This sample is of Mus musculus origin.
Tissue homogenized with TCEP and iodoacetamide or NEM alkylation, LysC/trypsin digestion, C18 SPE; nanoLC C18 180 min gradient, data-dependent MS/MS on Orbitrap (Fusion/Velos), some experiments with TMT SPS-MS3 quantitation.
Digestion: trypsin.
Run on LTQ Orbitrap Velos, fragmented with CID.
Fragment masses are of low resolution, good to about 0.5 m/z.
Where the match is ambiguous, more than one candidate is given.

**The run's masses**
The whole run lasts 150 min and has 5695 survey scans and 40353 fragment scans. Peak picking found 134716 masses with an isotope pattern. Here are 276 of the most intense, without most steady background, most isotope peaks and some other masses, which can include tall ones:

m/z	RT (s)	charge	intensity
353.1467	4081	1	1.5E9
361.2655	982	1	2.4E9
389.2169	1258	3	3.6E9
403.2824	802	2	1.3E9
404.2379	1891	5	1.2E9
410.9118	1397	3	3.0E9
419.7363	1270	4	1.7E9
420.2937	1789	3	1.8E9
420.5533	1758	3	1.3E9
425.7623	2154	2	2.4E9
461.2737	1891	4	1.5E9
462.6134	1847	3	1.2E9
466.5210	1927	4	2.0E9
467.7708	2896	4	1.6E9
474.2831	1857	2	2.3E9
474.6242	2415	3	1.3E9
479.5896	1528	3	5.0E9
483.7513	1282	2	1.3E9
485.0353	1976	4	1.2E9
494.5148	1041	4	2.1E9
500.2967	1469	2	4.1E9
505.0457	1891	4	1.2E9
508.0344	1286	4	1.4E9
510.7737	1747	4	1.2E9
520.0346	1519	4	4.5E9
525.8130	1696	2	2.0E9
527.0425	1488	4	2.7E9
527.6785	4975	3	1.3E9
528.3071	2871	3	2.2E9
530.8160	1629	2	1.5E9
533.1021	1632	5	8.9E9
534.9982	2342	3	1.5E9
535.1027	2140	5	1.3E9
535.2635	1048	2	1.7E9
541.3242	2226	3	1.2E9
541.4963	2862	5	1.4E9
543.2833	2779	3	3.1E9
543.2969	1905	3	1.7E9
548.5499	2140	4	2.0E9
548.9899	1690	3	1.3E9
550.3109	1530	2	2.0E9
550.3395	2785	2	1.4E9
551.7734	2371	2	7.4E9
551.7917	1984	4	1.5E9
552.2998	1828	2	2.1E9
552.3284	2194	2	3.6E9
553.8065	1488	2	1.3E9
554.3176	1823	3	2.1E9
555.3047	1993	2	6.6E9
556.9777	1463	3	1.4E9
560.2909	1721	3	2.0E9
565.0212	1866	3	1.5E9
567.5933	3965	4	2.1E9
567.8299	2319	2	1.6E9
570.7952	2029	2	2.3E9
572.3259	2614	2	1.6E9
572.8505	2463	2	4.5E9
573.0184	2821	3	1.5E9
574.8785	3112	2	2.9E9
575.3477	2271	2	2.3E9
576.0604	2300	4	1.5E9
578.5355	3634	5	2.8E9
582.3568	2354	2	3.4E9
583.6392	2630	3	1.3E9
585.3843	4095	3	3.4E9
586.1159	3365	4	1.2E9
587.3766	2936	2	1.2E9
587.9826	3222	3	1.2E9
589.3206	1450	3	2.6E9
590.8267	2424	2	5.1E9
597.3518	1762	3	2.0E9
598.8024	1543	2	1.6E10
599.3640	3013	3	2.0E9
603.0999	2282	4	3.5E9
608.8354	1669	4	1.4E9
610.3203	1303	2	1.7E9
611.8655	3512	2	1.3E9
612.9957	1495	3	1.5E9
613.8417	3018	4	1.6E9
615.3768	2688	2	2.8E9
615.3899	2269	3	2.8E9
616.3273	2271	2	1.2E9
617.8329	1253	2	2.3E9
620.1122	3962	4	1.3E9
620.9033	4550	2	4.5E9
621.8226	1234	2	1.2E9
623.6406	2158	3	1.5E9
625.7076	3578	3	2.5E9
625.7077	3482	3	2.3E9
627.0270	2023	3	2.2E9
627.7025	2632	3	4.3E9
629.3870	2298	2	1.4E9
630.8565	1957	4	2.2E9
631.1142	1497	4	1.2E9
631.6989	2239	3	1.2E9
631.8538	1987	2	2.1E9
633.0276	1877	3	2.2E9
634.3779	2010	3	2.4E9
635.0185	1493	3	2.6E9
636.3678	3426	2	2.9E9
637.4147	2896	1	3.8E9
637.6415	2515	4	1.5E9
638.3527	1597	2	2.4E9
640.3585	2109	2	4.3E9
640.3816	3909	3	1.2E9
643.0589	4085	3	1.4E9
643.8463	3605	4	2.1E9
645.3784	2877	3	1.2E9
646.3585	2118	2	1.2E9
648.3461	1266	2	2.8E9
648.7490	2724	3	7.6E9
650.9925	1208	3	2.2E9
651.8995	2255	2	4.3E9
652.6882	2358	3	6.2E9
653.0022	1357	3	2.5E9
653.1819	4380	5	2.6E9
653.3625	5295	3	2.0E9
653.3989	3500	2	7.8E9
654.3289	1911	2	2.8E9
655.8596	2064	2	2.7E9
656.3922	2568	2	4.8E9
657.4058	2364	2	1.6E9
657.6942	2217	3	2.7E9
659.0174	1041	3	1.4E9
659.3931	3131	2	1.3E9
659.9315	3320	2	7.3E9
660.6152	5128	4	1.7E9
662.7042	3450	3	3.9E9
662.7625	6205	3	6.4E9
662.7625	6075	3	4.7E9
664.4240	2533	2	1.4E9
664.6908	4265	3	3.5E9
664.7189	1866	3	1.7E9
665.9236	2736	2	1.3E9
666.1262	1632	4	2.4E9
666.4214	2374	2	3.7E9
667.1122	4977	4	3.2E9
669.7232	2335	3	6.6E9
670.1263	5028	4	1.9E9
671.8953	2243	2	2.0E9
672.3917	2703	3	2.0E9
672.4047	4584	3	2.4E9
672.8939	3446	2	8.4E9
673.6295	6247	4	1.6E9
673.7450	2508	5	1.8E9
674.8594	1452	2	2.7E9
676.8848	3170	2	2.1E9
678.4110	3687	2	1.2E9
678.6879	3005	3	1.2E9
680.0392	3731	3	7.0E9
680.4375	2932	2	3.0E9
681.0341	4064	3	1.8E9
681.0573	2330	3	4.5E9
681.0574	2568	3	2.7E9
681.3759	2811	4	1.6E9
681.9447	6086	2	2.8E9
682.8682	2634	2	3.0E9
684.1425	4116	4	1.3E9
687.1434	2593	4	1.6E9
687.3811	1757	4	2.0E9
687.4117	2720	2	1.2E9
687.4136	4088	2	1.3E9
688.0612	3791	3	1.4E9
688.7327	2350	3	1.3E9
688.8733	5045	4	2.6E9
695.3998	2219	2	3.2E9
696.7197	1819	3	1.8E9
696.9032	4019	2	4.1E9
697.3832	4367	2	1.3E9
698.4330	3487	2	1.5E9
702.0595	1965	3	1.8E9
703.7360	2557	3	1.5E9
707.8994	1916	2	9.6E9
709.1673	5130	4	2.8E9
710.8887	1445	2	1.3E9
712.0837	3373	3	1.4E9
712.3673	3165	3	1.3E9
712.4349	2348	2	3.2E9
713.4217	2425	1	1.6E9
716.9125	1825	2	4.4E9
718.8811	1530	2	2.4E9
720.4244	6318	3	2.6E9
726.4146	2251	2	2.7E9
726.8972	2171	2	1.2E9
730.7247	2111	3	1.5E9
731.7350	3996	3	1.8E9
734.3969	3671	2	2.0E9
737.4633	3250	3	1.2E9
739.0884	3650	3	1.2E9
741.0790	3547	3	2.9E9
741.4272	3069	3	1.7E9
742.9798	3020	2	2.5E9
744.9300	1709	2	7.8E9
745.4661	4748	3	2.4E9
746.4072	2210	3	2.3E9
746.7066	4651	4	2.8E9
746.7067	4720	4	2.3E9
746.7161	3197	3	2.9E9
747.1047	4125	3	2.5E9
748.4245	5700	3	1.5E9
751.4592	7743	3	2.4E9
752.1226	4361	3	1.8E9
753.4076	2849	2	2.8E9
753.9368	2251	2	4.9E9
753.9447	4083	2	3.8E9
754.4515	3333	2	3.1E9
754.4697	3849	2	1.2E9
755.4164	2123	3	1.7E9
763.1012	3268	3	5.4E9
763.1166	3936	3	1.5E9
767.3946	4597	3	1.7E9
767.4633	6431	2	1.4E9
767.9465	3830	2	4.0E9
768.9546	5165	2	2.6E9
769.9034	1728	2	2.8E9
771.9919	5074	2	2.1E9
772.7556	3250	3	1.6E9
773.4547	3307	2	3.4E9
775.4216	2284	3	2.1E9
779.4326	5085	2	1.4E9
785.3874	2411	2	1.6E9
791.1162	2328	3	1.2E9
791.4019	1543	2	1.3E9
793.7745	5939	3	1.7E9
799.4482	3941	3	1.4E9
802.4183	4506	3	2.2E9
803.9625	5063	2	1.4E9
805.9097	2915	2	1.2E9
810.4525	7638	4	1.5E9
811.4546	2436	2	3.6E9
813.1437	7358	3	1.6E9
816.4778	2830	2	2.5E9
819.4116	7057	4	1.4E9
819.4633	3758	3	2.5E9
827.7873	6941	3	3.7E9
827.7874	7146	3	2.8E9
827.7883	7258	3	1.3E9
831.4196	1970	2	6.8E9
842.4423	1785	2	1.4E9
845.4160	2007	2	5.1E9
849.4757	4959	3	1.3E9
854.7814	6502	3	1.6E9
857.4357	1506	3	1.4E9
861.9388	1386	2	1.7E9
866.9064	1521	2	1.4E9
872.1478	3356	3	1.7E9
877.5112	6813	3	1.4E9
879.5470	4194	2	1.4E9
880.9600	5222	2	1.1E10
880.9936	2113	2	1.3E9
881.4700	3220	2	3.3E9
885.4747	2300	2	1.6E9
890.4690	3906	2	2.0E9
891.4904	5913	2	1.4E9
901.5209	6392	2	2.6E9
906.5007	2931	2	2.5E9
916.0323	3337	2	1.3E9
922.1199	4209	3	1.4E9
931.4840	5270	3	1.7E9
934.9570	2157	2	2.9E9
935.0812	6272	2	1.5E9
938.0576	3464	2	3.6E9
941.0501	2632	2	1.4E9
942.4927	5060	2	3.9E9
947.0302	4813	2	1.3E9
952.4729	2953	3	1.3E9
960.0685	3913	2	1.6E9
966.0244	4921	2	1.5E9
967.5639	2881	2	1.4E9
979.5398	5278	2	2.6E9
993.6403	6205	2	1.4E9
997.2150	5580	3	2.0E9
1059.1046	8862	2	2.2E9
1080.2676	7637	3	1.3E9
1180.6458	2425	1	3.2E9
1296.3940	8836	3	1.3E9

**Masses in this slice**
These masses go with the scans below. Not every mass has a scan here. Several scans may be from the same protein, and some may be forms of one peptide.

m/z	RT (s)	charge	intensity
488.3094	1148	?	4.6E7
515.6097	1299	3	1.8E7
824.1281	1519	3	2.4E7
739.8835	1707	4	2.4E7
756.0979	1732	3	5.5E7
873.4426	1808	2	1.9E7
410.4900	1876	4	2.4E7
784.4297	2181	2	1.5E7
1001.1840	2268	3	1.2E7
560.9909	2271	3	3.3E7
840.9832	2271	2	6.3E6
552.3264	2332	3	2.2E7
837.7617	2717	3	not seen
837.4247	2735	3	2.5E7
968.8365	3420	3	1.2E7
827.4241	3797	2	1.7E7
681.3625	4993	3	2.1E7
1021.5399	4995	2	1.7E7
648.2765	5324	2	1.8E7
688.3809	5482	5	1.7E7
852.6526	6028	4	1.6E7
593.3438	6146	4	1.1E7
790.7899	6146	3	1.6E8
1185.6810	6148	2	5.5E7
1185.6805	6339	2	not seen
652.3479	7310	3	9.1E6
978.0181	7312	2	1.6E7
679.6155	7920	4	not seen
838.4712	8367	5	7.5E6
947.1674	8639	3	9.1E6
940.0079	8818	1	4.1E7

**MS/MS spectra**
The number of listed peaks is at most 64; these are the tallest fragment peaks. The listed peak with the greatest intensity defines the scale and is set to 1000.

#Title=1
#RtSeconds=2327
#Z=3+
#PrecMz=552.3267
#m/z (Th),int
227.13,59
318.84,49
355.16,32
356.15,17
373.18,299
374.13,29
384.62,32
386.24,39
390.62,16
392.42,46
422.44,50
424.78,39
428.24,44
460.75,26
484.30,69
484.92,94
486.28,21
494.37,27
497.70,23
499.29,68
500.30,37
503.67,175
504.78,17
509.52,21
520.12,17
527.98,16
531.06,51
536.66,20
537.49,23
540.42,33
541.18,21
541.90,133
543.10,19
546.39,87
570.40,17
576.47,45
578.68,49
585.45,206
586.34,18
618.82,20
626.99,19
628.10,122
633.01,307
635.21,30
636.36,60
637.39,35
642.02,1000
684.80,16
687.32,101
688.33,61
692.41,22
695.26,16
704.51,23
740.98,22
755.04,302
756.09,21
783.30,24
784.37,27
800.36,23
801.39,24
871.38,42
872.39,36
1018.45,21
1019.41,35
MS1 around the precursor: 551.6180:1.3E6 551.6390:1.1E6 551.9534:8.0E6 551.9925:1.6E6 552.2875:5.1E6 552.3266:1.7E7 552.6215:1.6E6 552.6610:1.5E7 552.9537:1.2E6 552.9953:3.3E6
Fragment assignments:
801.39  y_6
585.45  y_10^2
386.24  b_1
484.30  b_7^2
541.90  b_8^2
740.98  b_11^2
546.39  precursor-H2O^3
Possible identities:
* [TMT6plex]-RVNPSALDLERR (very high)
Source protein: Transmembrane channel-like protein 5 (Tmc5, Q32NZ6)

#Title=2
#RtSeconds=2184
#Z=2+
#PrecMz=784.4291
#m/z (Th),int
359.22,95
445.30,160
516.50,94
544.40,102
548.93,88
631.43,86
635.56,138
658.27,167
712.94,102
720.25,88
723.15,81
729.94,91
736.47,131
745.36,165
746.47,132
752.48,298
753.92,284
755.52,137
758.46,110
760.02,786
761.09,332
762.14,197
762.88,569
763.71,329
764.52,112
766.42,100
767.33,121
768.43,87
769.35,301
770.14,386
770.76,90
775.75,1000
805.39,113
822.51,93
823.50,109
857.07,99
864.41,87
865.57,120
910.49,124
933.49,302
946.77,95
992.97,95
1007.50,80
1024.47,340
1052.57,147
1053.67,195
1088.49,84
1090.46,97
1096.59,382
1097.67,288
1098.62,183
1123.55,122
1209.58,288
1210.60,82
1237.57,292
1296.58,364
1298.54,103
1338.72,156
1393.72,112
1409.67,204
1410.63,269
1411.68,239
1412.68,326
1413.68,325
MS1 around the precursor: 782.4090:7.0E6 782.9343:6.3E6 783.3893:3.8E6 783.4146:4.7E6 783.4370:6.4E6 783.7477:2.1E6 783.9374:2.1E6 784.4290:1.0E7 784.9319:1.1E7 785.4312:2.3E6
Fragment assignments:
359.22  y_3
910.49  y_7
1024.47  y_8
1123.55  y_9
1237.57  y_10
445.30  b_2
544.40  b_3
658.27  b_4
805.39  b_5
933.49  b_6
1096.59  b_7
1209.58  b_8
1296.58  b_9
1393.72  b_10
745.36  y_6-H2O
775.75  precursor-H2O^2
1097.67  b_7 M+1
1210.60  b_8 M+1
Possible identities:
* [TMT6plex]-TNVNFQYISPR (very high)
Source protein: Glycerol-3-phosphate acyltransferase 3 (Gpat3, Q8C0N2)

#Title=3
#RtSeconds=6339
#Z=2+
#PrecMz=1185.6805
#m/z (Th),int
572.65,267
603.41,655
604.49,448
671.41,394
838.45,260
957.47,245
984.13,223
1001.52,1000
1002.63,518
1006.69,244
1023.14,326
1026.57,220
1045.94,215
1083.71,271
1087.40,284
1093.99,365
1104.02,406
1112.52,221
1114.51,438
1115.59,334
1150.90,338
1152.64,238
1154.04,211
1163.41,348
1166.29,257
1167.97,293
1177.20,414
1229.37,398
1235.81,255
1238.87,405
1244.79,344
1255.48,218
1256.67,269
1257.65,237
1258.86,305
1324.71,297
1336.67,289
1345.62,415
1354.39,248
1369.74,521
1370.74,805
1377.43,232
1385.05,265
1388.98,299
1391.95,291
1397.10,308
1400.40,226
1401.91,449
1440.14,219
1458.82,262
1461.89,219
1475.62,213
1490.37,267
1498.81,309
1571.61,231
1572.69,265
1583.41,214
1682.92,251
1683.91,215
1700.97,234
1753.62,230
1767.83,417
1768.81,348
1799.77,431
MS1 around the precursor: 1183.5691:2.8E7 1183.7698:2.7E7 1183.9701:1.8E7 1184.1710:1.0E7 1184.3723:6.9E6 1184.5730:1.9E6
Fragment assignments:
603.41  y_4
1001.52  y_7
1114.51  y_8
671.41  b_5
1026.57  b_9
1256.67  b_11
1369.74  b_12
1767.83  b_15
1682.92  y_14-NH3
838.45  b_7-H2O
1002.63  y_7 M+1
1115.59  y_8 M+1
1257.65  b_11 M+1
1683.91  y_14-NH3 M+1
1768.81  b_15 M+1
Possible identities:
* [TMT6plex]-SAIAVQGGLTELPWDGGLK[TMT6plex] (high)
Source protein: Glycerol-3-phosphate acyltransferase 3 (Gpat3, Q8C0N2)

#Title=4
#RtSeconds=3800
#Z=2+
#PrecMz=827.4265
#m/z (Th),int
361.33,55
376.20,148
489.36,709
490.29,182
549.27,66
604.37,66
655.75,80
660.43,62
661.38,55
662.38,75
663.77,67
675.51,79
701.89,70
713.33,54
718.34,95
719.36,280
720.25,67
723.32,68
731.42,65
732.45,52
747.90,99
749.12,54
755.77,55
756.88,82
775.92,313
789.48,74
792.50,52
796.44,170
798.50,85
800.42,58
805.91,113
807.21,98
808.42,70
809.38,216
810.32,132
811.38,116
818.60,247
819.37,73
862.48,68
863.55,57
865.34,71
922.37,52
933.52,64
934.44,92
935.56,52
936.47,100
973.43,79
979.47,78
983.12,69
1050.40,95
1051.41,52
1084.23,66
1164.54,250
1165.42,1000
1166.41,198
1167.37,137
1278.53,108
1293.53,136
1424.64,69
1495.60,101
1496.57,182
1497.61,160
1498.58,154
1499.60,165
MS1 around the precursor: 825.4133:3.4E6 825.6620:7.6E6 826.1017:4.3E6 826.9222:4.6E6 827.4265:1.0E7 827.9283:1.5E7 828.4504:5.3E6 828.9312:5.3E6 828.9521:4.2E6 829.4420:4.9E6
Fragment assignments:
376.20  y_1
489.36  y_2
604.37  y_3
675.51  y_4
789.48  y_5
936.47  y_6
1164.54  y_7
1293.53  y_8
718.34  b_3
865.34  b_4
979.47  b_5
1050.40  b_6
1165.42  b_7
1278.53  b_8
818.60  precursor-H2O^2
1051.41  b_6 M+1
1166.41  b_7 M+1
Possible identities:
* [TMT6plex]-MEC[Nethylmaleimide]FNADLK[TMT6plex] (very high)
Source protein: Sorting nexin-30 (Snx30, Q8CE50)

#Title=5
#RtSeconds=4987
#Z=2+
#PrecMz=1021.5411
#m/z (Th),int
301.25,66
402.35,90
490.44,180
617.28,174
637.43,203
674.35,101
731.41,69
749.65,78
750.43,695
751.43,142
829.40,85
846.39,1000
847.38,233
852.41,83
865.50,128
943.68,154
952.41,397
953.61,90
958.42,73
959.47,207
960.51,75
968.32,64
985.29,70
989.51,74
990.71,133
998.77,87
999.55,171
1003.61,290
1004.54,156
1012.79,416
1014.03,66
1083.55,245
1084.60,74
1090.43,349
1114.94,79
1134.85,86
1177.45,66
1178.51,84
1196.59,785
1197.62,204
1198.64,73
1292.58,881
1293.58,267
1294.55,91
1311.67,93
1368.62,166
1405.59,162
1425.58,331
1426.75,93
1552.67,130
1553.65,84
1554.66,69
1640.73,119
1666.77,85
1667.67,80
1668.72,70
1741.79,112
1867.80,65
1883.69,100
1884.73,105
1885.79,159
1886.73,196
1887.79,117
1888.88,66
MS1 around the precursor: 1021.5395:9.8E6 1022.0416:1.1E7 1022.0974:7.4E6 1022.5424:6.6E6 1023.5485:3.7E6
Fragment assignments:
490.44  y_2
637.43  y_3
750.43  y_4
865.50  y_5
952.41  y_6
1083.55  y_7
1196.59  y_8
1311.67  y_9
1368.62  y_10
1425.58  y_11
1640.73  y_13
1741.79  y_14
301.25  b_1
402.35  b_2
617.28  b_4
674.35  b_5
731.41  b_6
846.39  b_7
959.47  b_8
1090.43  b_9
1177.45  b_10
1292.58  b_11
1405.59  b_12
1552.67  b_13
1666.77  b_14
1178.51  y_8-H2O
829.40  b_7-NH3
1012.79  precursor-H2O^2
751.43  y_4 M+1
847.38  b_7 M+1
953.61  y_6 M+1
960.51  b_8 M+1
1084.60  y_7 M+1
1197.62  y_8 M+1
1426.75  y_11 M+1
1667.67  b_14 M+1
Possible identities:
* [TMT6plex]-ATSQGGDLMSDLFNK[TMT6plex] (very high)
Source protein: WASH complex subunit 1 (Washc1, Q8VDD8)

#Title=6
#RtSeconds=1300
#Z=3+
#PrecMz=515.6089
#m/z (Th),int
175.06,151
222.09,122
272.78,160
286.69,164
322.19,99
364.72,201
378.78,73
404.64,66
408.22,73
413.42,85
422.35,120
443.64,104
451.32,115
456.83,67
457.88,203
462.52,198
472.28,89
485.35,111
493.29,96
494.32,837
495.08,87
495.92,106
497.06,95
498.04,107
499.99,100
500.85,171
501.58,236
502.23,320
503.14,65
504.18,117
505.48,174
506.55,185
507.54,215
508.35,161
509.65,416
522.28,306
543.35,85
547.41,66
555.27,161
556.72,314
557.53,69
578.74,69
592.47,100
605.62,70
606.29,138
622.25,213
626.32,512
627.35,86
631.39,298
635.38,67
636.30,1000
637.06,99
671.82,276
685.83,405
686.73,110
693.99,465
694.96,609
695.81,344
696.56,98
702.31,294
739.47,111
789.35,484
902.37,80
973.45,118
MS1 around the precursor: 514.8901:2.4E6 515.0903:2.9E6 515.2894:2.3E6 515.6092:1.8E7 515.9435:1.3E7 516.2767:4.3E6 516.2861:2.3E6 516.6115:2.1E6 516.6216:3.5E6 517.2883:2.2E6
Fragment assignments:
175.06  y_1
502.23  y_3
631.39  y_4
702.31  y_5
789.35  y_6
902.37  y_7
973.45  y_8
222.09  b_2^2
286.69  b_3^2
322.19  b_4^2
378.78  b_5^2
422.35  b_6^2
457.88  b_7^2
522.28  b_8^2
636.30  b_9^2
685.83  b_10^2
555.27  b_3-NH3
626.32  b_4-NH3
413.42  b_6-H2O^2
509.65  precursor-H2O^3
503.14  y_3 M+1
627.35  b_4-NH3 M+1
Possible identities:
* [TMT6plex]-GREALSAEC[Nethylmaleimide]VR (very high)
Source protein: Tyrosine--tRNA ligase, mitochondrial (Yars2, Q8BYL4)

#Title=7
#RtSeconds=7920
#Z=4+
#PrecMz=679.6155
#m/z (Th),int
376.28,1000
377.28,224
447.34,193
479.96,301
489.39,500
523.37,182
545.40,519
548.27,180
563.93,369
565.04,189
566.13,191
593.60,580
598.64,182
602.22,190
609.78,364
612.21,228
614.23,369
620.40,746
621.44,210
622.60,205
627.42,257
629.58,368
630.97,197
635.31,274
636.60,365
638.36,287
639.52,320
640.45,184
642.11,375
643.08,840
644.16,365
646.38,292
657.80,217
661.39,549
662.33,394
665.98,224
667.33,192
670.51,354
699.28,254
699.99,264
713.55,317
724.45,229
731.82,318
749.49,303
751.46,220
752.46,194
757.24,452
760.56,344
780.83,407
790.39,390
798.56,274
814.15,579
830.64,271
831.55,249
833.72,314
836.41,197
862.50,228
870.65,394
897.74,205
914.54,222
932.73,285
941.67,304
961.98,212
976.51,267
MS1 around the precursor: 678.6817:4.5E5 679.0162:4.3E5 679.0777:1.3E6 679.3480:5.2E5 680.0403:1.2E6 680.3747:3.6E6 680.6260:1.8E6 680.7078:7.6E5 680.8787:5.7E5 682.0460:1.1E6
Fragment assignments:
376.28  y_1
489.39  y_2
620.40  y_3
627.42  y_10^2
749.49  y_12^2
814.15  y_13^2
870.65  y_14^2
602.22  b_4
790.39  b_6
976.51  b_7
667.33  b_10^2
731.82  b_11^2
760.56  b_12^2
862.50  b_14^2
377.28  y_1 M+1
621.44  y_3 M+1
Possible identities:
* [TMT6plex]-LSATSTWLEDEGFGATTVMLK[TMT6plex] (very high)
Source protein: Hypoxia up-regulated protein 1 (Hyou1, Q9JKR6)

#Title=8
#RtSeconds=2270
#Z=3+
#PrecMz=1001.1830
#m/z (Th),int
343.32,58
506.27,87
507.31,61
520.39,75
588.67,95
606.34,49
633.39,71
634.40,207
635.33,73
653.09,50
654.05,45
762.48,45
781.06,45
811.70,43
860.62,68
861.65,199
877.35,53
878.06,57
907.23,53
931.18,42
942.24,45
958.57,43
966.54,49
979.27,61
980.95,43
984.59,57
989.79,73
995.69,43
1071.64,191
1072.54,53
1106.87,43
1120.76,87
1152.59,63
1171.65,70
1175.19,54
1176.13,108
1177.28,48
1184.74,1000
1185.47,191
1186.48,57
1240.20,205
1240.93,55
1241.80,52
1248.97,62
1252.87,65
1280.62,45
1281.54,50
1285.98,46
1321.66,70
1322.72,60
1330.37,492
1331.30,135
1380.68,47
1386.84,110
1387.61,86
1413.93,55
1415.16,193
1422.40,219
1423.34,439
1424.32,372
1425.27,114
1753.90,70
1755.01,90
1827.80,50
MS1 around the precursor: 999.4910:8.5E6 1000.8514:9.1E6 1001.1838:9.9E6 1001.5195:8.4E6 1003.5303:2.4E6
Fragment assignments:
520.39  y_3
633.39  y_4
762.48  y_5
588.67  y_8^2
653.09  y_9^2
811.70  y_12^2
1071.64  y_16^2
1184.74  y_18^2
1330.37  y_20^2
343.32  b_1
506.27  b_2
634.40  b_3
860.62  b_5
1152.59  b_7
1281.54  b_8
1380.68  b_9
1120.76  b_16^2
1185.47  b_17^2
606.34  a_3
635.33  b_3 M+1
Possible identities:
* [TMT6plex]-LYQPEYQ[Deamidated]EVSTEEQREEISGK[TMT6plex] (low)
* [TMT6plex]-LYQPEYQEVSTEEQ[Deamidated]REEISGK[TMT6plex] (very low)
* [TMT6plex]-LYQPEYQEVSTEEQREEISGK[TMT6plex] at M+1 (very low)
* [TMT6plex]-LYQ[Deamidated]PEYQEVSTEEQREEISGK[TMT6plex] (very low)
Source protein: Hypoxia up-regulated protein 1 (Hyou1, Q9JKR6)

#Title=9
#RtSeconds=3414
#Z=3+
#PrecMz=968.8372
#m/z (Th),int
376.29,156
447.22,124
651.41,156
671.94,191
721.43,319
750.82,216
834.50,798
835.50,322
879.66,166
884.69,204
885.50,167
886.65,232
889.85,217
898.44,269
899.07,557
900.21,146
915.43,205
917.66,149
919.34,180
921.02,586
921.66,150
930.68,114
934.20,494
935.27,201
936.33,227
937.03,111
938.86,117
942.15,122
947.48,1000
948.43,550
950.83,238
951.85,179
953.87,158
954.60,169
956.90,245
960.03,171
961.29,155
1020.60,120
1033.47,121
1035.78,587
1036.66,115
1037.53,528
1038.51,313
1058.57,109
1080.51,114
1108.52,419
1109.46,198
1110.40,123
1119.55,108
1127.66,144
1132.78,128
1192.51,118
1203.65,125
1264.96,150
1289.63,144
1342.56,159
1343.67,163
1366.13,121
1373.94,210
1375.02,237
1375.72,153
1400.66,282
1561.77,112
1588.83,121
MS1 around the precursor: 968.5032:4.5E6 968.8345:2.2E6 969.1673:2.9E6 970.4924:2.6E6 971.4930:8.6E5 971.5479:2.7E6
Fragment assignments:
376.29  y_1
447.22  y_2
651.41  y_4
879.66  y_5
1037.53  y_7
1108.52  y_8
1342.56  y_10
671.94  y_10^2
750.82  y_12^2
1035.78  y_18^2
721.43  b_4
834.50  b_5
1561.77  b_13
898.44  b_15^2
934.20  b_16^2
1264.96  b_22^2
1020.60  y_7-NH3
835.50  b_5 M+1
1038.51  y_7 M+1
1109.46  y_8 M+1
1343.67  y_10 M+1
Possible identities:
* [TMT6plex]-YQEALPTVANSTGPHAASC[Nethylmaleimide]FGAK[TMT6plex] at M+1 (very high)
Source protein: Catenin delta-1 (Ctnnd1, P30999)

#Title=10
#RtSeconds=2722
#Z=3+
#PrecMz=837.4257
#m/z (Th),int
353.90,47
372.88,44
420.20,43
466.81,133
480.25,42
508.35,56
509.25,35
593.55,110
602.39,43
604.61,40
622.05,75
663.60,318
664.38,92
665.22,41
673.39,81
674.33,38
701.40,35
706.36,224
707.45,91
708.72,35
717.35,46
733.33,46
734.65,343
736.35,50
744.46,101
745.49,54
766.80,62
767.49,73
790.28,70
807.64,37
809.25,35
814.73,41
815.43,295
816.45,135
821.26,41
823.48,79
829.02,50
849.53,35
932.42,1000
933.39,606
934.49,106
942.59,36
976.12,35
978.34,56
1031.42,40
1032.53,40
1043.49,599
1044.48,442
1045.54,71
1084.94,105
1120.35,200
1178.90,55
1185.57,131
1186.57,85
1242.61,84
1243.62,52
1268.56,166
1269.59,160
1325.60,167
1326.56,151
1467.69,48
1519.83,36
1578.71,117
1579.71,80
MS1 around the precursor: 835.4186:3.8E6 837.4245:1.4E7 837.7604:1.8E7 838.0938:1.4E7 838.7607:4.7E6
Fragment assignments:
480.25  y_4
706.36  y_6
353.90  y_6^2
932.42  y_8
466.81  y_8^2
1031.42  y_9
1185.57  y_11
593.55  y_11^2
1242.61  y_12
622.05  y_12^2
1467.69  y_14
734.65  y_14^2
602.39  b_4
673.39  b_5
744.46  b_6
815.43  b_7
1043.49  b_8
1268.56  b_10
1325.60  b_11
663.60  b_11^2
1578.71  b_14
1084.94  b_19^2
1120.35  b_20^2
942.59  b_17-H2O^2
674.33  b_5 M+1
707.45  y_6 M+1
745.49  b_6 M+1
816.45  b_7 M+1
933.39  y_8 M+1
1044.48  b_8 M+1
1186.57  y_11 M+1
1243.62  y_12 M+1
1269.59  b_10 M+1
1326.56  b_11 M+1
1579.71  b_14 M+1
Possible identities:
* [TMT6plex]-GMIAAAAC[Nethylmaleimide]PQGPGVPEPEHAPR (very high)
Source protein: Insulin-induced gene 1 protein (Insig1, Q8BGI3)

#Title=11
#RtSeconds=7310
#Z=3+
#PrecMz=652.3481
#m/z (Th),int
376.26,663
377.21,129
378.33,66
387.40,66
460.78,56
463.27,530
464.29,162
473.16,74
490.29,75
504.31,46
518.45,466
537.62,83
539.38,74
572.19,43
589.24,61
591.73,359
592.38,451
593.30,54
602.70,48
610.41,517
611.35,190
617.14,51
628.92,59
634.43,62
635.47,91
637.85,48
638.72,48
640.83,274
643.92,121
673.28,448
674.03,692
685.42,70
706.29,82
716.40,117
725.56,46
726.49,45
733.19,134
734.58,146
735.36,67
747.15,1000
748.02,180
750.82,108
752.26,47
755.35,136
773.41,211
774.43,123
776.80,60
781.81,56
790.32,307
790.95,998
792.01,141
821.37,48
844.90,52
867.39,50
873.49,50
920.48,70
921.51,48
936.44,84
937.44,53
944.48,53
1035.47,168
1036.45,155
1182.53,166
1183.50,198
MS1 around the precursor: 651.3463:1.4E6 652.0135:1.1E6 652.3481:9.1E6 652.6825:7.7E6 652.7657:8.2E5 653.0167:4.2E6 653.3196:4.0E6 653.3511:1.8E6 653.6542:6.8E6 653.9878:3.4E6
Fragment assignments:
376.26  y_1
463.27  y_2
610.41  y_3
773.41  y_4
920.48  y_5
821.37  b_5
936.44  b_6
1035.47  b_7
518.45  b_7^2
1182.53  b_8
591.73  b_8^2
673.28  b_9^2
747.15  b_10^2
790.32  b_11^2
755.35  y_4-H2O
716.40  b_4-H2O
377.21  y_1 M+1
774.43  y_4 M+1
921.51  y_5 M+1
937.44  b_6 M+1
Possible identities:
* [TMT6plex]-DFELSDVFYFSK[TMT6plex] (very high)
Source protein: Glycerol-3-phosphate acyltransferase 3 (Gpat3, Q8C0N2)

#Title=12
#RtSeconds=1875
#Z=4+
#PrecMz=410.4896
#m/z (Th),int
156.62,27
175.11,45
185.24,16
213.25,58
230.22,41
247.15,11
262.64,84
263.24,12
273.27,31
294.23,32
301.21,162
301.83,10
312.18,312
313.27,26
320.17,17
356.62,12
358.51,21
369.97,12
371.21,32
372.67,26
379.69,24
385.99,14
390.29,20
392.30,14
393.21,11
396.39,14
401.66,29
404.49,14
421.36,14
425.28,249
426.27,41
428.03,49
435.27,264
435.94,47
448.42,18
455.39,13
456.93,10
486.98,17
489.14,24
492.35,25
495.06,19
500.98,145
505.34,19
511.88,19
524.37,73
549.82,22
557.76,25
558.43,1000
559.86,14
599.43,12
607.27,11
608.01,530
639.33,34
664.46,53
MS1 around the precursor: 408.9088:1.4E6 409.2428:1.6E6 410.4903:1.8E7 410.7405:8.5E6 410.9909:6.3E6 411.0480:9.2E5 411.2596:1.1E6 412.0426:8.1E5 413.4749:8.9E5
Fragment assignments:
175.11  y_1
312.18  y_2
156.62  y_2^2
425.28  y_3
524.37  y_4
262.64  y_4^2
639.33  y_5
371.21  b_4^2
435.27  b_5^2
500.98  b_6^2
558.43  b_7^2
608.01  b_8^2
664.46  b_9^2
Possible identities:
* [TMT6plex]-RILEQMDVIHR (very high)
Source protein: Dipeptidase 1 (Dpep1, P31428)

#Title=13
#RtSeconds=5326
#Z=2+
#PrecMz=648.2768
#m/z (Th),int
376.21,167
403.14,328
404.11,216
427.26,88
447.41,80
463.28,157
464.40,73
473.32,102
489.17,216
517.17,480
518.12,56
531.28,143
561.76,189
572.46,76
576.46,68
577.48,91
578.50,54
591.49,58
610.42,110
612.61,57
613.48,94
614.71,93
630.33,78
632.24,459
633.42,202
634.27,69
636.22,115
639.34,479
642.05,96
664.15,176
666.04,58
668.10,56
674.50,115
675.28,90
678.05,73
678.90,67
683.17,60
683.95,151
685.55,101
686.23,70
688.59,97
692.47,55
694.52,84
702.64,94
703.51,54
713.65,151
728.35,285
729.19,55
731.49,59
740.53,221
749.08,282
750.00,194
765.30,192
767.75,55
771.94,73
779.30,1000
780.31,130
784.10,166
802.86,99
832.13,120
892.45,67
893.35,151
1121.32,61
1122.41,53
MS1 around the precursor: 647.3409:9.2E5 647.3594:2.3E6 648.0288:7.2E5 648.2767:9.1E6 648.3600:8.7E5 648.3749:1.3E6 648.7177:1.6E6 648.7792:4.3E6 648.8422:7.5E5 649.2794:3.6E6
Fragment assignments:
403.14  y_2
531.28  y_3
632.24  y_4
779.30  y_5
892.45  y_6
561.76  y_8^2
404.11  b_3
517.17  b_4
664.15  b_5
765.30  b_6
893.35  b_7
1121.32  b_8
376.21  a_3
489.17  a_4
636.22  a_5
639.34  precursor-H2O^2
518.12  b_4 M+1
633.42  y_4 M+1
780.31  y_5 M+1
Possible identities:
* [Acetyl]-MDDIFTQC[Nethylmaleimide]R (very high)
Source protein: Scaffold protein ILK (Ilk, O55222)

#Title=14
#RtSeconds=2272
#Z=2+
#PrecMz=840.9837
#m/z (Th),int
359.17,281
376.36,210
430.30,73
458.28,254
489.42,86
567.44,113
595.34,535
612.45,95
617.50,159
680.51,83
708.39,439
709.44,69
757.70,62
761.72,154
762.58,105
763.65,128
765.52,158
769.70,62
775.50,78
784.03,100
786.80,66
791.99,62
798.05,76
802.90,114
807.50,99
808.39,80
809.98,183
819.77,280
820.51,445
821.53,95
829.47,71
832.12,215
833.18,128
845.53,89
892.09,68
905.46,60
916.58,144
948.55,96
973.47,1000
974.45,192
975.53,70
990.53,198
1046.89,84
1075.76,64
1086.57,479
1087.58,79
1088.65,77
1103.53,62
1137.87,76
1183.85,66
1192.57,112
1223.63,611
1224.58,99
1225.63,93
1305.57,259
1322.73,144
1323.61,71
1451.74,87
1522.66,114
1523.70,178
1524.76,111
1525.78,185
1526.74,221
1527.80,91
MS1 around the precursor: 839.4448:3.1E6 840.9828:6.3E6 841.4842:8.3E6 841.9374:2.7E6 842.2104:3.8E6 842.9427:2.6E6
Fragment assignments:
376.36  y_1
489.42  y_2
617.50  y_4
845.53  y_5
916.58  y_6
973.47  y_7
1086.57  y_8
1223.63  y_9
612.45  y_9^2
1322.73  y_10
359.17  b_1
458.28  b_2
595.34  b_3
708.39  b_4
765.52  b_5
1192.57  b_9
1103.53  b_8-H2O
430.30  a_2
567.44  a_3
680.51  a_4
832.12  precursor-H2O^2
709.44  b_4 M+1
974.45  y_7 M+1
1087.58  y_8 M+1
1224.58  y_9 M+1
1323.61  y_10 M+1
Possible identities:
* [TMT6plex]-EVHLGAC[Nethylmaleimide]GALK[TMT6plex] (very high)
Source protein: Catenin delta-1 (Ctnnd1, P30999)

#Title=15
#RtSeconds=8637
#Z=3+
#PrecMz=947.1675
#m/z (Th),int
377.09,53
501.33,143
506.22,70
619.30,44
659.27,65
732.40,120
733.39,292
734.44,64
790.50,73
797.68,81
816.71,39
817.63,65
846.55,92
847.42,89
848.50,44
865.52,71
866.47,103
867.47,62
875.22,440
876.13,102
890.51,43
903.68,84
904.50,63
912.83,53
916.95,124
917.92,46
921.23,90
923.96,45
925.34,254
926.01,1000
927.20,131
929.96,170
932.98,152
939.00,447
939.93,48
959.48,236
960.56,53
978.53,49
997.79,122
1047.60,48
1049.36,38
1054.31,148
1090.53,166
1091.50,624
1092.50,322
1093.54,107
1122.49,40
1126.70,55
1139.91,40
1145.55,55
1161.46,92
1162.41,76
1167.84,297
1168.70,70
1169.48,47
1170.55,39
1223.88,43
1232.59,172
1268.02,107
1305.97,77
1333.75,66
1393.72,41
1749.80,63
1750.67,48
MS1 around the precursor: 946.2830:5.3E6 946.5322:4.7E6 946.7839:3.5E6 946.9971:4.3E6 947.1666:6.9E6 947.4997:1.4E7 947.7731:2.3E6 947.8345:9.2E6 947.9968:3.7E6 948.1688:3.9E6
Fragment assignments:
377.09  y_3
506.22  y_4
619.30  y_5
733.39  y_6
846.55  y_7
959.48  y_8
1090.53  y_9
1333.75  y_12
875.22  y_16^2
501.33  b_3
978.53  b_8
1091.50  b_9
1749.80  b_16
997.79  b_18^2
1054.31  b_19^2
1167.84  b_21^2
1232.59  b_22^2
1268.02  b_23^2
797.68  b_14^2 or y_14^2
734.44  y_6 M+1
1092.50  b_9 M+1
1750.67  b_16 M+1
Possible identities:
* [TMT6plex]-VGDPPPEGLPGFNSGVMLLNLEAMR (very high)
Source protein: Xyloside xylosyltransferase 1 (Xxylt1, Q3U4G3)

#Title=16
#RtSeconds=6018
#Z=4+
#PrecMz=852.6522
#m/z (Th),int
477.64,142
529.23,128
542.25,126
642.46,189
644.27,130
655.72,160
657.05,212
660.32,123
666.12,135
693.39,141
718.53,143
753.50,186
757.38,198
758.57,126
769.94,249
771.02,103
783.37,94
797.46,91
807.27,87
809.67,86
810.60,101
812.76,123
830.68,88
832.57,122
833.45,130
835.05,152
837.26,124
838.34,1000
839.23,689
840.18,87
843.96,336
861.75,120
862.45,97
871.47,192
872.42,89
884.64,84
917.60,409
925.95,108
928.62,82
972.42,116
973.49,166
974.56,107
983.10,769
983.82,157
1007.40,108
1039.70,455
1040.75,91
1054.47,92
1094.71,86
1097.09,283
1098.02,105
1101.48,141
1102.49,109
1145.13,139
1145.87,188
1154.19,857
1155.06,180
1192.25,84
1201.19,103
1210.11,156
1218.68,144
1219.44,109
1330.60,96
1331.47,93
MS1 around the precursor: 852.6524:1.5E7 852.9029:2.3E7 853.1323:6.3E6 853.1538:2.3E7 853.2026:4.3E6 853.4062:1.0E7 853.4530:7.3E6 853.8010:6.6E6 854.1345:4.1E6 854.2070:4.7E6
Fragment assignments:
660.32  y_4
797.46  y_5
1007.40  y_7
718.53  y_11^2
833.45  y_13^2
925.95  y_15^2
983.10  y_16^2
1039.70  y_17^2
1097.09  y_18^2
1154.19  y_19^2
1218.68  y_20^2
529.23  b_2
642.46  b_3
757.38  b_4
871.47  b_5
972.42  b_6
1101.48  b_7
1330.60  b_9
1201.19  b_19^2
758.57  b_4 M+1
872.42  b_5 M+1
1102.49  b_7 M+1
1331.47  b_9 M+1
Possible identities:
* [TMT6plex]-LWLDNTENDLNQGDDHGFSPLHWAC[Nethylmaleimide]R (very high)
Source protein: Scaffold protein ILK (Ilk, O55222)

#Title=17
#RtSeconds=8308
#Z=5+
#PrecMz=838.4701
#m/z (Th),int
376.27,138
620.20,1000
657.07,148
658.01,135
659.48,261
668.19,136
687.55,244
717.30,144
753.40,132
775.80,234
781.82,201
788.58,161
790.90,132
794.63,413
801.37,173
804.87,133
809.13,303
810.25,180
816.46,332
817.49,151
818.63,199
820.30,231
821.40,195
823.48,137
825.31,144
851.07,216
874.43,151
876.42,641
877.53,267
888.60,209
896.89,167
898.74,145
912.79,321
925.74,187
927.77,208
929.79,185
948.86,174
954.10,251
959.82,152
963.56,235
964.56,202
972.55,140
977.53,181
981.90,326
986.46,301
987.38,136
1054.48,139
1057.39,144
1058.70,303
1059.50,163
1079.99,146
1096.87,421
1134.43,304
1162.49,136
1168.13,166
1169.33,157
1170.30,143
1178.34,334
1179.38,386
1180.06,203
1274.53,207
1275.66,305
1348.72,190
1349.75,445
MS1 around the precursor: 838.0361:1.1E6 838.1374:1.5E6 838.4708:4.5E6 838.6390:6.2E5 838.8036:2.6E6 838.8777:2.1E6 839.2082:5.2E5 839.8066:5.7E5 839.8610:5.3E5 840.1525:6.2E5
Fragment assignments: no assignments
Possible identities: no peptide assigned

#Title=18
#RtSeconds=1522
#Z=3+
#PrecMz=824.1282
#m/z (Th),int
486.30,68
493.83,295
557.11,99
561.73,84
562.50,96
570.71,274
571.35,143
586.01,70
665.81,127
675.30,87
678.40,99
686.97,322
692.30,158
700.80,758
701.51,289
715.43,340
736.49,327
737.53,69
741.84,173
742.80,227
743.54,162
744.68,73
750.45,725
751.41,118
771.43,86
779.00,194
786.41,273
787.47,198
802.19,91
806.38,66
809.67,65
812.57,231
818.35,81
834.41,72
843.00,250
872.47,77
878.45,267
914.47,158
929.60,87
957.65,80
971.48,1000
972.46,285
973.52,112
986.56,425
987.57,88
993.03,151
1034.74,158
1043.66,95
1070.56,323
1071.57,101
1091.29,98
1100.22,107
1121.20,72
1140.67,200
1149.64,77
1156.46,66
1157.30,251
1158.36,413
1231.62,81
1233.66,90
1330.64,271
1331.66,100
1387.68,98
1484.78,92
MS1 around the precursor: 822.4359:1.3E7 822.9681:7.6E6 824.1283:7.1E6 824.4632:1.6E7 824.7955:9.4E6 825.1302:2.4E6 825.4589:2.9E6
Fragment assignments:
715.43  y_7
786.41  y_8
914.47  y_9
971.48  y_10
1070.56  y_11
1233.66  y_12
1330.64  y_13
665.81  y_13^2
1387.68  y_14
1484.78  y_15
742.80  y_15^2
771.43  y_16^2
701.51  b_2
872.47  b_4
929.60  b_5
986.56  b_6
493.83  b_6^2
1140.67  b_8
700.80  b_10^2
750.45  b_11^2
779.00  b_12^2
843.00  b_13^2
878.45  b_14^2
957.65  b_16^2
993.03  b_17^2
1043.66  b_18^2
1100.22  b_19^2
1034.74  b_18-H2O^2
1091.29  b_19-H2O^2
818.35  precursor-H2O^3
972.46  y_10 M+1
987.57  b_6 M+1
1071.57  y_11 M+1
1331.66  y_13 M+1
Possible identities:
* [TMT6plex]-K[TMT6plex]NGNGGPGPYVGQAGTATLPR (very high)
Source protein: Catenin delta-1 (Ctnnd1, P30999)

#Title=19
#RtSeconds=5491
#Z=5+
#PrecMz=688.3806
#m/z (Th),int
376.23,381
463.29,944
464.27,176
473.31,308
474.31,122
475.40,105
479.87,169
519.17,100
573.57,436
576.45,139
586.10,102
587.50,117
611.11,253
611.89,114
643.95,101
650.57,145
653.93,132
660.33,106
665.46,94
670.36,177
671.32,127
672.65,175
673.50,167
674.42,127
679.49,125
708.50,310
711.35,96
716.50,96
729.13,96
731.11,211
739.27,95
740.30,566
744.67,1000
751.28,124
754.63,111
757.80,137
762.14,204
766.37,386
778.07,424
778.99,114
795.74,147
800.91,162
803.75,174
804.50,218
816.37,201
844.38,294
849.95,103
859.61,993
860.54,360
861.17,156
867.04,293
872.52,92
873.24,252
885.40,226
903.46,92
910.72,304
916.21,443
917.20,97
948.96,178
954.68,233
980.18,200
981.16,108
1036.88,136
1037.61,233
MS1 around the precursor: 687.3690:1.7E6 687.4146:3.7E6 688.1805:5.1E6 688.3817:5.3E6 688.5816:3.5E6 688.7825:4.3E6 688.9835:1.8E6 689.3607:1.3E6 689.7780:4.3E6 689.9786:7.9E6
Fragment assignments:
376.23  y_1
463.29  y_2
576.45  y_3
479.87  b_4^2
586.10  b_6^2
778.07  b_10^2
859.61  b_11^2
916.21  b_12^2
980.18  b_13^2
872.52  y_6-H2O
464.27  y_2 M+1
Possible identities:
* [TMT6plex]-EQNK[TMT6plex]PDSSPLYIQNPFETSLNISK[TMT6plex] at M+1 (high)
* [TMT6plex]-EQNK[TMT6plex]PDSSPLYIQN[Deamidated]PFETSLNISK[TMT6plex] (very low)
Source protein: Poly(A) RNA polymerase, mitochondrial (Mtpap, Q9D0D3)

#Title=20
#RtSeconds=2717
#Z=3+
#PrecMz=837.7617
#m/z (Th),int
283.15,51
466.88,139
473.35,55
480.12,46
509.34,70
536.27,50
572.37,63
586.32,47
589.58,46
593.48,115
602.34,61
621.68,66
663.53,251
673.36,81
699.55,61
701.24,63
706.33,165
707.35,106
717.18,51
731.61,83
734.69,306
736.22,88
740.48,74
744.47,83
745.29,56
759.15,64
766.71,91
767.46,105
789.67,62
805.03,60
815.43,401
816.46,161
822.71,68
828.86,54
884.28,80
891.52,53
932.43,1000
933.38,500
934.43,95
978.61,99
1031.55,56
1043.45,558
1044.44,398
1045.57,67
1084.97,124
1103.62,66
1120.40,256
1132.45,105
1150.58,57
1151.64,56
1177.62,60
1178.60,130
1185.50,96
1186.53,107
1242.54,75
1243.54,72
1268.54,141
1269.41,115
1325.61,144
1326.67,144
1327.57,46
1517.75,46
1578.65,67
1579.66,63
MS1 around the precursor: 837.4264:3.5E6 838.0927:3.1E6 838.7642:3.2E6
Fragment assignments:
480.12  y_4
706.33  y_6
932.43  y_8
466.88  y_8^2
1031.55  y_9
1185.50  y_11
593.48  y_11^2
1242.54  y_12
621.68  y_12^2
734.69  y_14^2
884.28  y_16^2
589.58  y_16^3
602.34  b_4
673.36  b_5
744.47  b_6
815.43  b_7
1043.45  b_8
1268.54  b_10
1325.61  b_11
663.53  b_11^2
740.48  b_13^2
1578.65  b_14
1084.97  b_19^2
1120.40  b_20^2
1103.62  y_21-H2O^2
731.61  b_13-H2O^2
816.46  b_7 M+1
933.38  y_8 M+1
1044.44  b_8 M+1
1243.54  y_12 M+1
1269.41  b_10 M+1
1326.67  b_11 M+1
1579.66  b_14 M+1
Possible identities:
* [TMT6plex]-GMIAAAAC[Nethylmaleimide]PQGPGVPEPEHAPR at M+1 (very high)
Source protein: Insulin-induced gene 1 protein (Insig1, Q8BGI3)

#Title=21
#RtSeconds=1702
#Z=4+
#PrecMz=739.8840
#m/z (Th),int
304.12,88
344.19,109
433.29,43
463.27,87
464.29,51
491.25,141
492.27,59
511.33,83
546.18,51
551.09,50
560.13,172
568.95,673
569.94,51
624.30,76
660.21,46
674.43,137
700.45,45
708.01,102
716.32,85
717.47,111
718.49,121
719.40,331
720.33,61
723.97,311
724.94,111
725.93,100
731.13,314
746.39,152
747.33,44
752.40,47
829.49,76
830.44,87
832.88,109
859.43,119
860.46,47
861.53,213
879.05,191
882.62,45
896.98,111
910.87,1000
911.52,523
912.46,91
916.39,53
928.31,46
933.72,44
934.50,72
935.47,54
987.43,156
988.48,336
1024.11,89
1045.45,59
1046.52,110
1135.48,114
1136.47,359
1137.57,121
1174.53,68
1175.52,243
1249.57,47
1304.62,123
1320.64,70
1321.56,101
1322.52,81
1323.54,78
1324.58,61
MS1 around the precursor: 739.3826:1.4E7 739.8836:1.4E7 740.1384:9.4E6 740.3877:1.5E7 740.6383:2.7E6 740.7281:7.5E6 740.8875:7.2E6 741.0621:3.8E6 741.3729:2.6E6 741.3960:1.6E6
Fragment assignments:
511.33  y_4
624.30  y_5
752.40  y_6
1136.47  y_10
568.95  y_10^2
560.13  b_3
746.39  b_5
859.43  b_6
916.39  b_7
1045.45  b_8
832.88  b_11^2
861.53  b_12^2
910.87  b_13^2
1024.11  b_15^2
1174.53  b_9-H2O
1175.52  b_9-NH3
747.33  b_5 M+1
860.46  b_6 M+1
1137.57  y_10 M+1
Possible identities:
* [TMT6plex]-MQAGEIGEM[Oxidation]K[TMT6plex]DGVPEGTQLQAHR (very high)
Source protein: Y-box-binding protein 3 (Ybx3, Q9JKB3)

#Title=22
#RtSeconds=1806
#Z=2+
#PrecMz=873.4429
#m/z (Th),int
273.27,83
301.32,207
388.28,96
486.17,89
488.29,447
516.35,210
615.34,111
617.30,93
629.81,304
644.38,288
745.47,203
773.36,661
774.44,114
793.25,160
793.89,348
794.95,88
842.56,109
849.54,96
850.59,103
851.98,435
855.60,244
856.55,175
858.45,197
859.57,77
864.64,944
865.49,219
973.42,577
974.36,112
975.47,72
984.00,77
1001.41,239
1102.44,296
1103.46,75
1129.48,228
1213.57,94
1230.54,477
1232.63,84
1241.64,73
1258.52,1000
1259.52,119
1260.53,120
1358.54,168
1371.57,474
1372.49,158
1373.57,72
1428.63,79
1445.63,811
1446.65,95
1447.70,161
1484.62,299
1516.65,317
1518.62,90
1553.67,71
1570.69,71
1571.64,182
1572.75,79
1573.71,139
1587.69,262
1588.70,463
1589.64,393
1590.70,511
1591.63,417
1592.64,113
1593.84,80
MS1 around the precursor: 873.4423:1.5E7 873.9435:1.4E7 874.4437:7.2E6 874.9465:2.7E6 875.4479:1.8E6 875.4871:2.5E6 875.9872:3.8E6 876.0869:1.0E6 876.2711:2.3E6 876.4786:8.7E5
Fragment assignments:
617.30  y_5
745.47  y_6
973.42  y_7
1102.44  y_8
1230.54  y_9
1358.54  y_10
1445.63  y_11
301.32  b_1
388.28  b_2
516.35  b_3
644.38  b_4
773.36  b_5
1001.41  b_6
1129.48  b_7
1258.52  b_8
1371.57  b_9
1484.62  b_10
1571.64  b_11
1213.57  y_9-NH3
1428.63  y_11-NH3
1241.64  b_8-NH3
1553.67  b_11-H2O
273.27  a_1
488.29  y_4 or a_3
864.64  precursor-H2O^2
774.44  b_5 M+1
974.36  y_7 M+1
1103.46  y_8 M+1
1259.52  b_8 M+1
1372.49  b_9 M+1
1446.65  y_11 M+1
1572.75  b_11 M+1
Possible identities:
* [TMT6plex]-ASQQEC[Nethylmaleimide]QEILSR (very high)
Source protein: ATPase family gene 2 protein homolog B (Afg2b, A0A7N9VSG0)

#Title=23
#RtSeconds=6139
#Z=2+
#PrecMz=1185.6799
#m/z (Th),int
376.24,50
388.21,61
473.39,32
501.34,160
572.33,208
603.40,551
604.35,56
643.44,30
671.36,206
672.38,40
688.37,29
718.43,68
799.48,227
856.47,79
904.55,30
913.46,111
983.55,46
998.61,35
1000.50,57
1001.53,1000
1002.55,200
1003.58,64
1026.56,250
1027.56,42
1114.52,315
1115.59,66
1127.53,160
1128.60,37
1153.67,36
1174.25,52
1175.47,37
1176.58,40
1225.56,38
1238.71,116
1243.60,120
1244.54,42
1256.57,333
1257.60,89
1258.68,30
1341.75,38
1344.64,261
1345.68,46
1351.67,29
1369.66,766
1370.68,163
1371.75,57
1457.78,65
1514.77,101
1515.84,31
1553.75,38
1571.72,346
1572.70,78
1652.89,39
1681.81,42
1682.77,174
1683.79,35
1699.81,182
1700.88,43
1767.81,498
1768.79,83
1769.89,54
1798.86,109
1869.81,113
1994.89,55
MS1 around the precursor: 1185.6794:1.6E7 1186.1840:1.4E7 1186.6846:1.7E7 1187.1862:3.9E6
Same precursor as scan 3, but 3 min earlier. The peaks in common include that scan's b_5, b_9, b_11, b_12, b_15, y_4, y_7 and y_8.
Fragment assignments:
376.24  y_1
603.40  y_4
718.43  y_5
904.55  y_6
1001.53  y_7
1114.52  y_8
1243.60  y_9
1344.64  y_10
1457.78  y_11
1514.77  y_12
1571.72  y_13
1699.81  y_14
1798.86  y_15
1869.81  y_16
388.21  b_2
501.34  b_3
572.33  b_4
671.36  b_5
799.48  b_6
856.47  b_7
913.46  b_8
1026.56  b_9
1127.53  b_10
1256.57  b_11
1369.66  b_12
1652.89  b_14
1767.81  b_15
1994.89  b_18
1225.56  y_9-H2O
1553.75  y_13-H2O
1681.81  y_14-H2O
1682.77  y_14-NH3
1238.71  b_11-H2O
1351.67  b_12-H2O
643.44  a_5
998.61  a_9
1341.75  a_12
1176.58  precursor-H2O^2
604.35  y_4 M+1
672.38  b_5 M+1
1002.55  y_7 M+1
1115.59  y_8 M+1
1128.60  b_10 M+1
1244.54  y_9 M+1
1257.60  b_11 M+1
1345.68  y_10 M+1
1370.68  b_12 M+1
1515.84  y_12 M+1
1572.70  y_13 M+1
1683.79  y_14-NH3 M+1
1700.88  y_14 M+1
1768.79  b_15 M+1
Possible identities:
* [TMT6plex]-SAIAVQGGLTELPWDGGLK[TMT6plex] (very high)
Source protein: Glycerol-3-phosphate acyltransferase 3 (Gpat3, Q8C0N2)

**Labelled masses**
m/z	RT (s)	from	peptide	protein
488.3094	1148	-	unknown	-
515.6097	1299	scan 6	[TMT6plex]-GREALSAEC[Nethylmaleimide]VR	Yars2
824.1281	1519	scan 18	[TMT6plex]-K[TMT6plex]NGNGGPGPYVGQAGTATLPR	Ctnnd1
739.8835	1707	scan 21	[TMT6plex]-MQAGEIGEM[Oxidation]K[TMT6plex]DGVPEGTQLQAHR	Ybx3
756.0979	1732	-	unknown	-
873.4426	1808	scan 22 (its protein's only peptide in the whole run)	[TMT6plex]-ASQQEC[Nethylmaleimide]QEILSR	Afg2b (rests on one peptide)
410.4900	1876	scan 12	[TMT6plex]-RILEQMDVIHR	Dpep1
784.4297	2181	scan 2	[TMT6plex]-TNVNFQYISPR	Gpat3
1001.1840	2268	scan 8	[TMT6plex]-LYQPEYQ[Deamidated]EVSTEEQREEISGK[TMT6plex] (modification uncertain)	Hyou1
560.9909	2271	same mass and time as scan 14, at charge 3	[TMT6plex]-EVHLGAC[Nethylmaleimide]GALK[TMT6plex]	Ctnnd1
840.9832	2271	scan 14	[TMT6plex]-EVHLGAC[Nethylmaleimide]GALK[TMT6plex]	Ctnnd1
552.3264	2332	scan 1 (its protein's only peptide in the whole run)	[TMT6plex]-RVNPSALDLERR	Tmc5 (rests on one peptide)
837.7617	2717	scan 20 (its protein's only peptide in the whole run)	[TMT6plex]-GMIAAAAC[Nethylmaleimide]PQGPGVPEPEHAPR at M+1	Insig1 (rests on one peptide)
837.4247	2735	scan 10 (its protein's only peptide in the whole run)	[TMT6plex]-GMIAAAAC[Nethylmaleimide]PQGPGVPEPEHAPR	Insig1 (rests on one peptide)
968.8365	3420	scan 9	[TMT6plex]-YQEALPTVANSTGPHAASC[Nethylmaleimide]FGAK[TMT6plex] at M+1	Ctnnd1
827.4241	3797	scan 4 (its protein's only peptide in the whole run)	[TMT6plex]-MEC[Nethylmaleimide]FNADLK[TMT6plex]	Snx30 (rests on one peptide)
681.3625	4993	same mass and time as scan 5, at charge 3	[TMT6plex]-ATSQGGDLMSDLFNK[TMT6plex]	Washc1
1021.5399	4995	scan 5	[TMT6plex]-ATSQGGDLMSDLFNK[TMT6plex]	Washc1
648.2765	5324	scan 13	[Acetyl]-MDDIFTQC[Nethylmaleimide]R	Ilk
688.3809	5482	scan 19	[TMT6plex]-EQNK[TMT6plex]PDSSPLYIQNPFETSLNISK[TMT6plex] at M+1	Mtpap
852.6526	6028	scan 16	[TMT6plex]-LWLDNTENDLNQGDDHGFSPLHWAC[Nethylmaleimide]R	Ilk
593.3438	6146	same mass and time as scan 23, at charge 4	[TMT6plex]-SAIAVQGGLTELPWDGGLK[TMT6plex]	Gpat3
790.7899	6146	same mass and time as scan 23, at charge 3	[TMT6plex]-SAIAVQGGLTELPWDGGLK[TMT6plex]	Gpat3
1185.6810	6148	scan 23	[TMT6plex]-SAIAVQGGLTELPWDGGLK[TMT6plex]	Gpat3
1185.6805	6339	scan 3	[TMT6plex]-SAIAVQGGLTELPWDGGLK[TMT6plex]	Gpat3
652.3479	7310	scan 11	[TMT6plex]-DFELSDVFYFSK[TMT6plex]	Gpat3
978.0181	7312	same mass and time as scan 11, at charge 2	[TMT6plex]-DFELSDVFYFSK[TMT6plex]	Gpat3
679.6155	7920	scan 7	[TMT6plex]-LSATSTWLEDEGFGATTVMLK[TMT6plex]	Hyou1
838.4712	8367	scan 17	unknown	-
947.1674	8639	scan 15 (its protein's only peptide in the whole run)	[TMT6plex]-VGDPPPEGLPGFNSGVMLLNLEAMR	Xxylt1 (rests on one peptide)
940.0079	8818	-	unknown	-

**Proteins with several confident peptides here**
- Scans 2, 3, 11 and 23: 3 peptides of Glycerol-3-phosphate acyltransferase 3 (Gpat3, Q8C0N2). These scans cover residues 90-101, 130-140 and 389-407 of its 438 residues.
- Scans 7 and 8: 2 peptides of Hypoxia up-regulated protein 1 (Hyou1, Q9JKR6). These scans cover residues 754-795 of its 999 residues.
- Scans 9, 14 and 18: 3 peptides of Catenin delta-1 (Ctnnd1, P30999). These scans cover residues 184-204, 423-433 and 600-622 of its 938 residues.
- Scans 13 and 16: 2 peptides of Scaffold protein ILK (Ilk, O55222). These scans cover residues 1-9 and 18-43 of its 452 residues.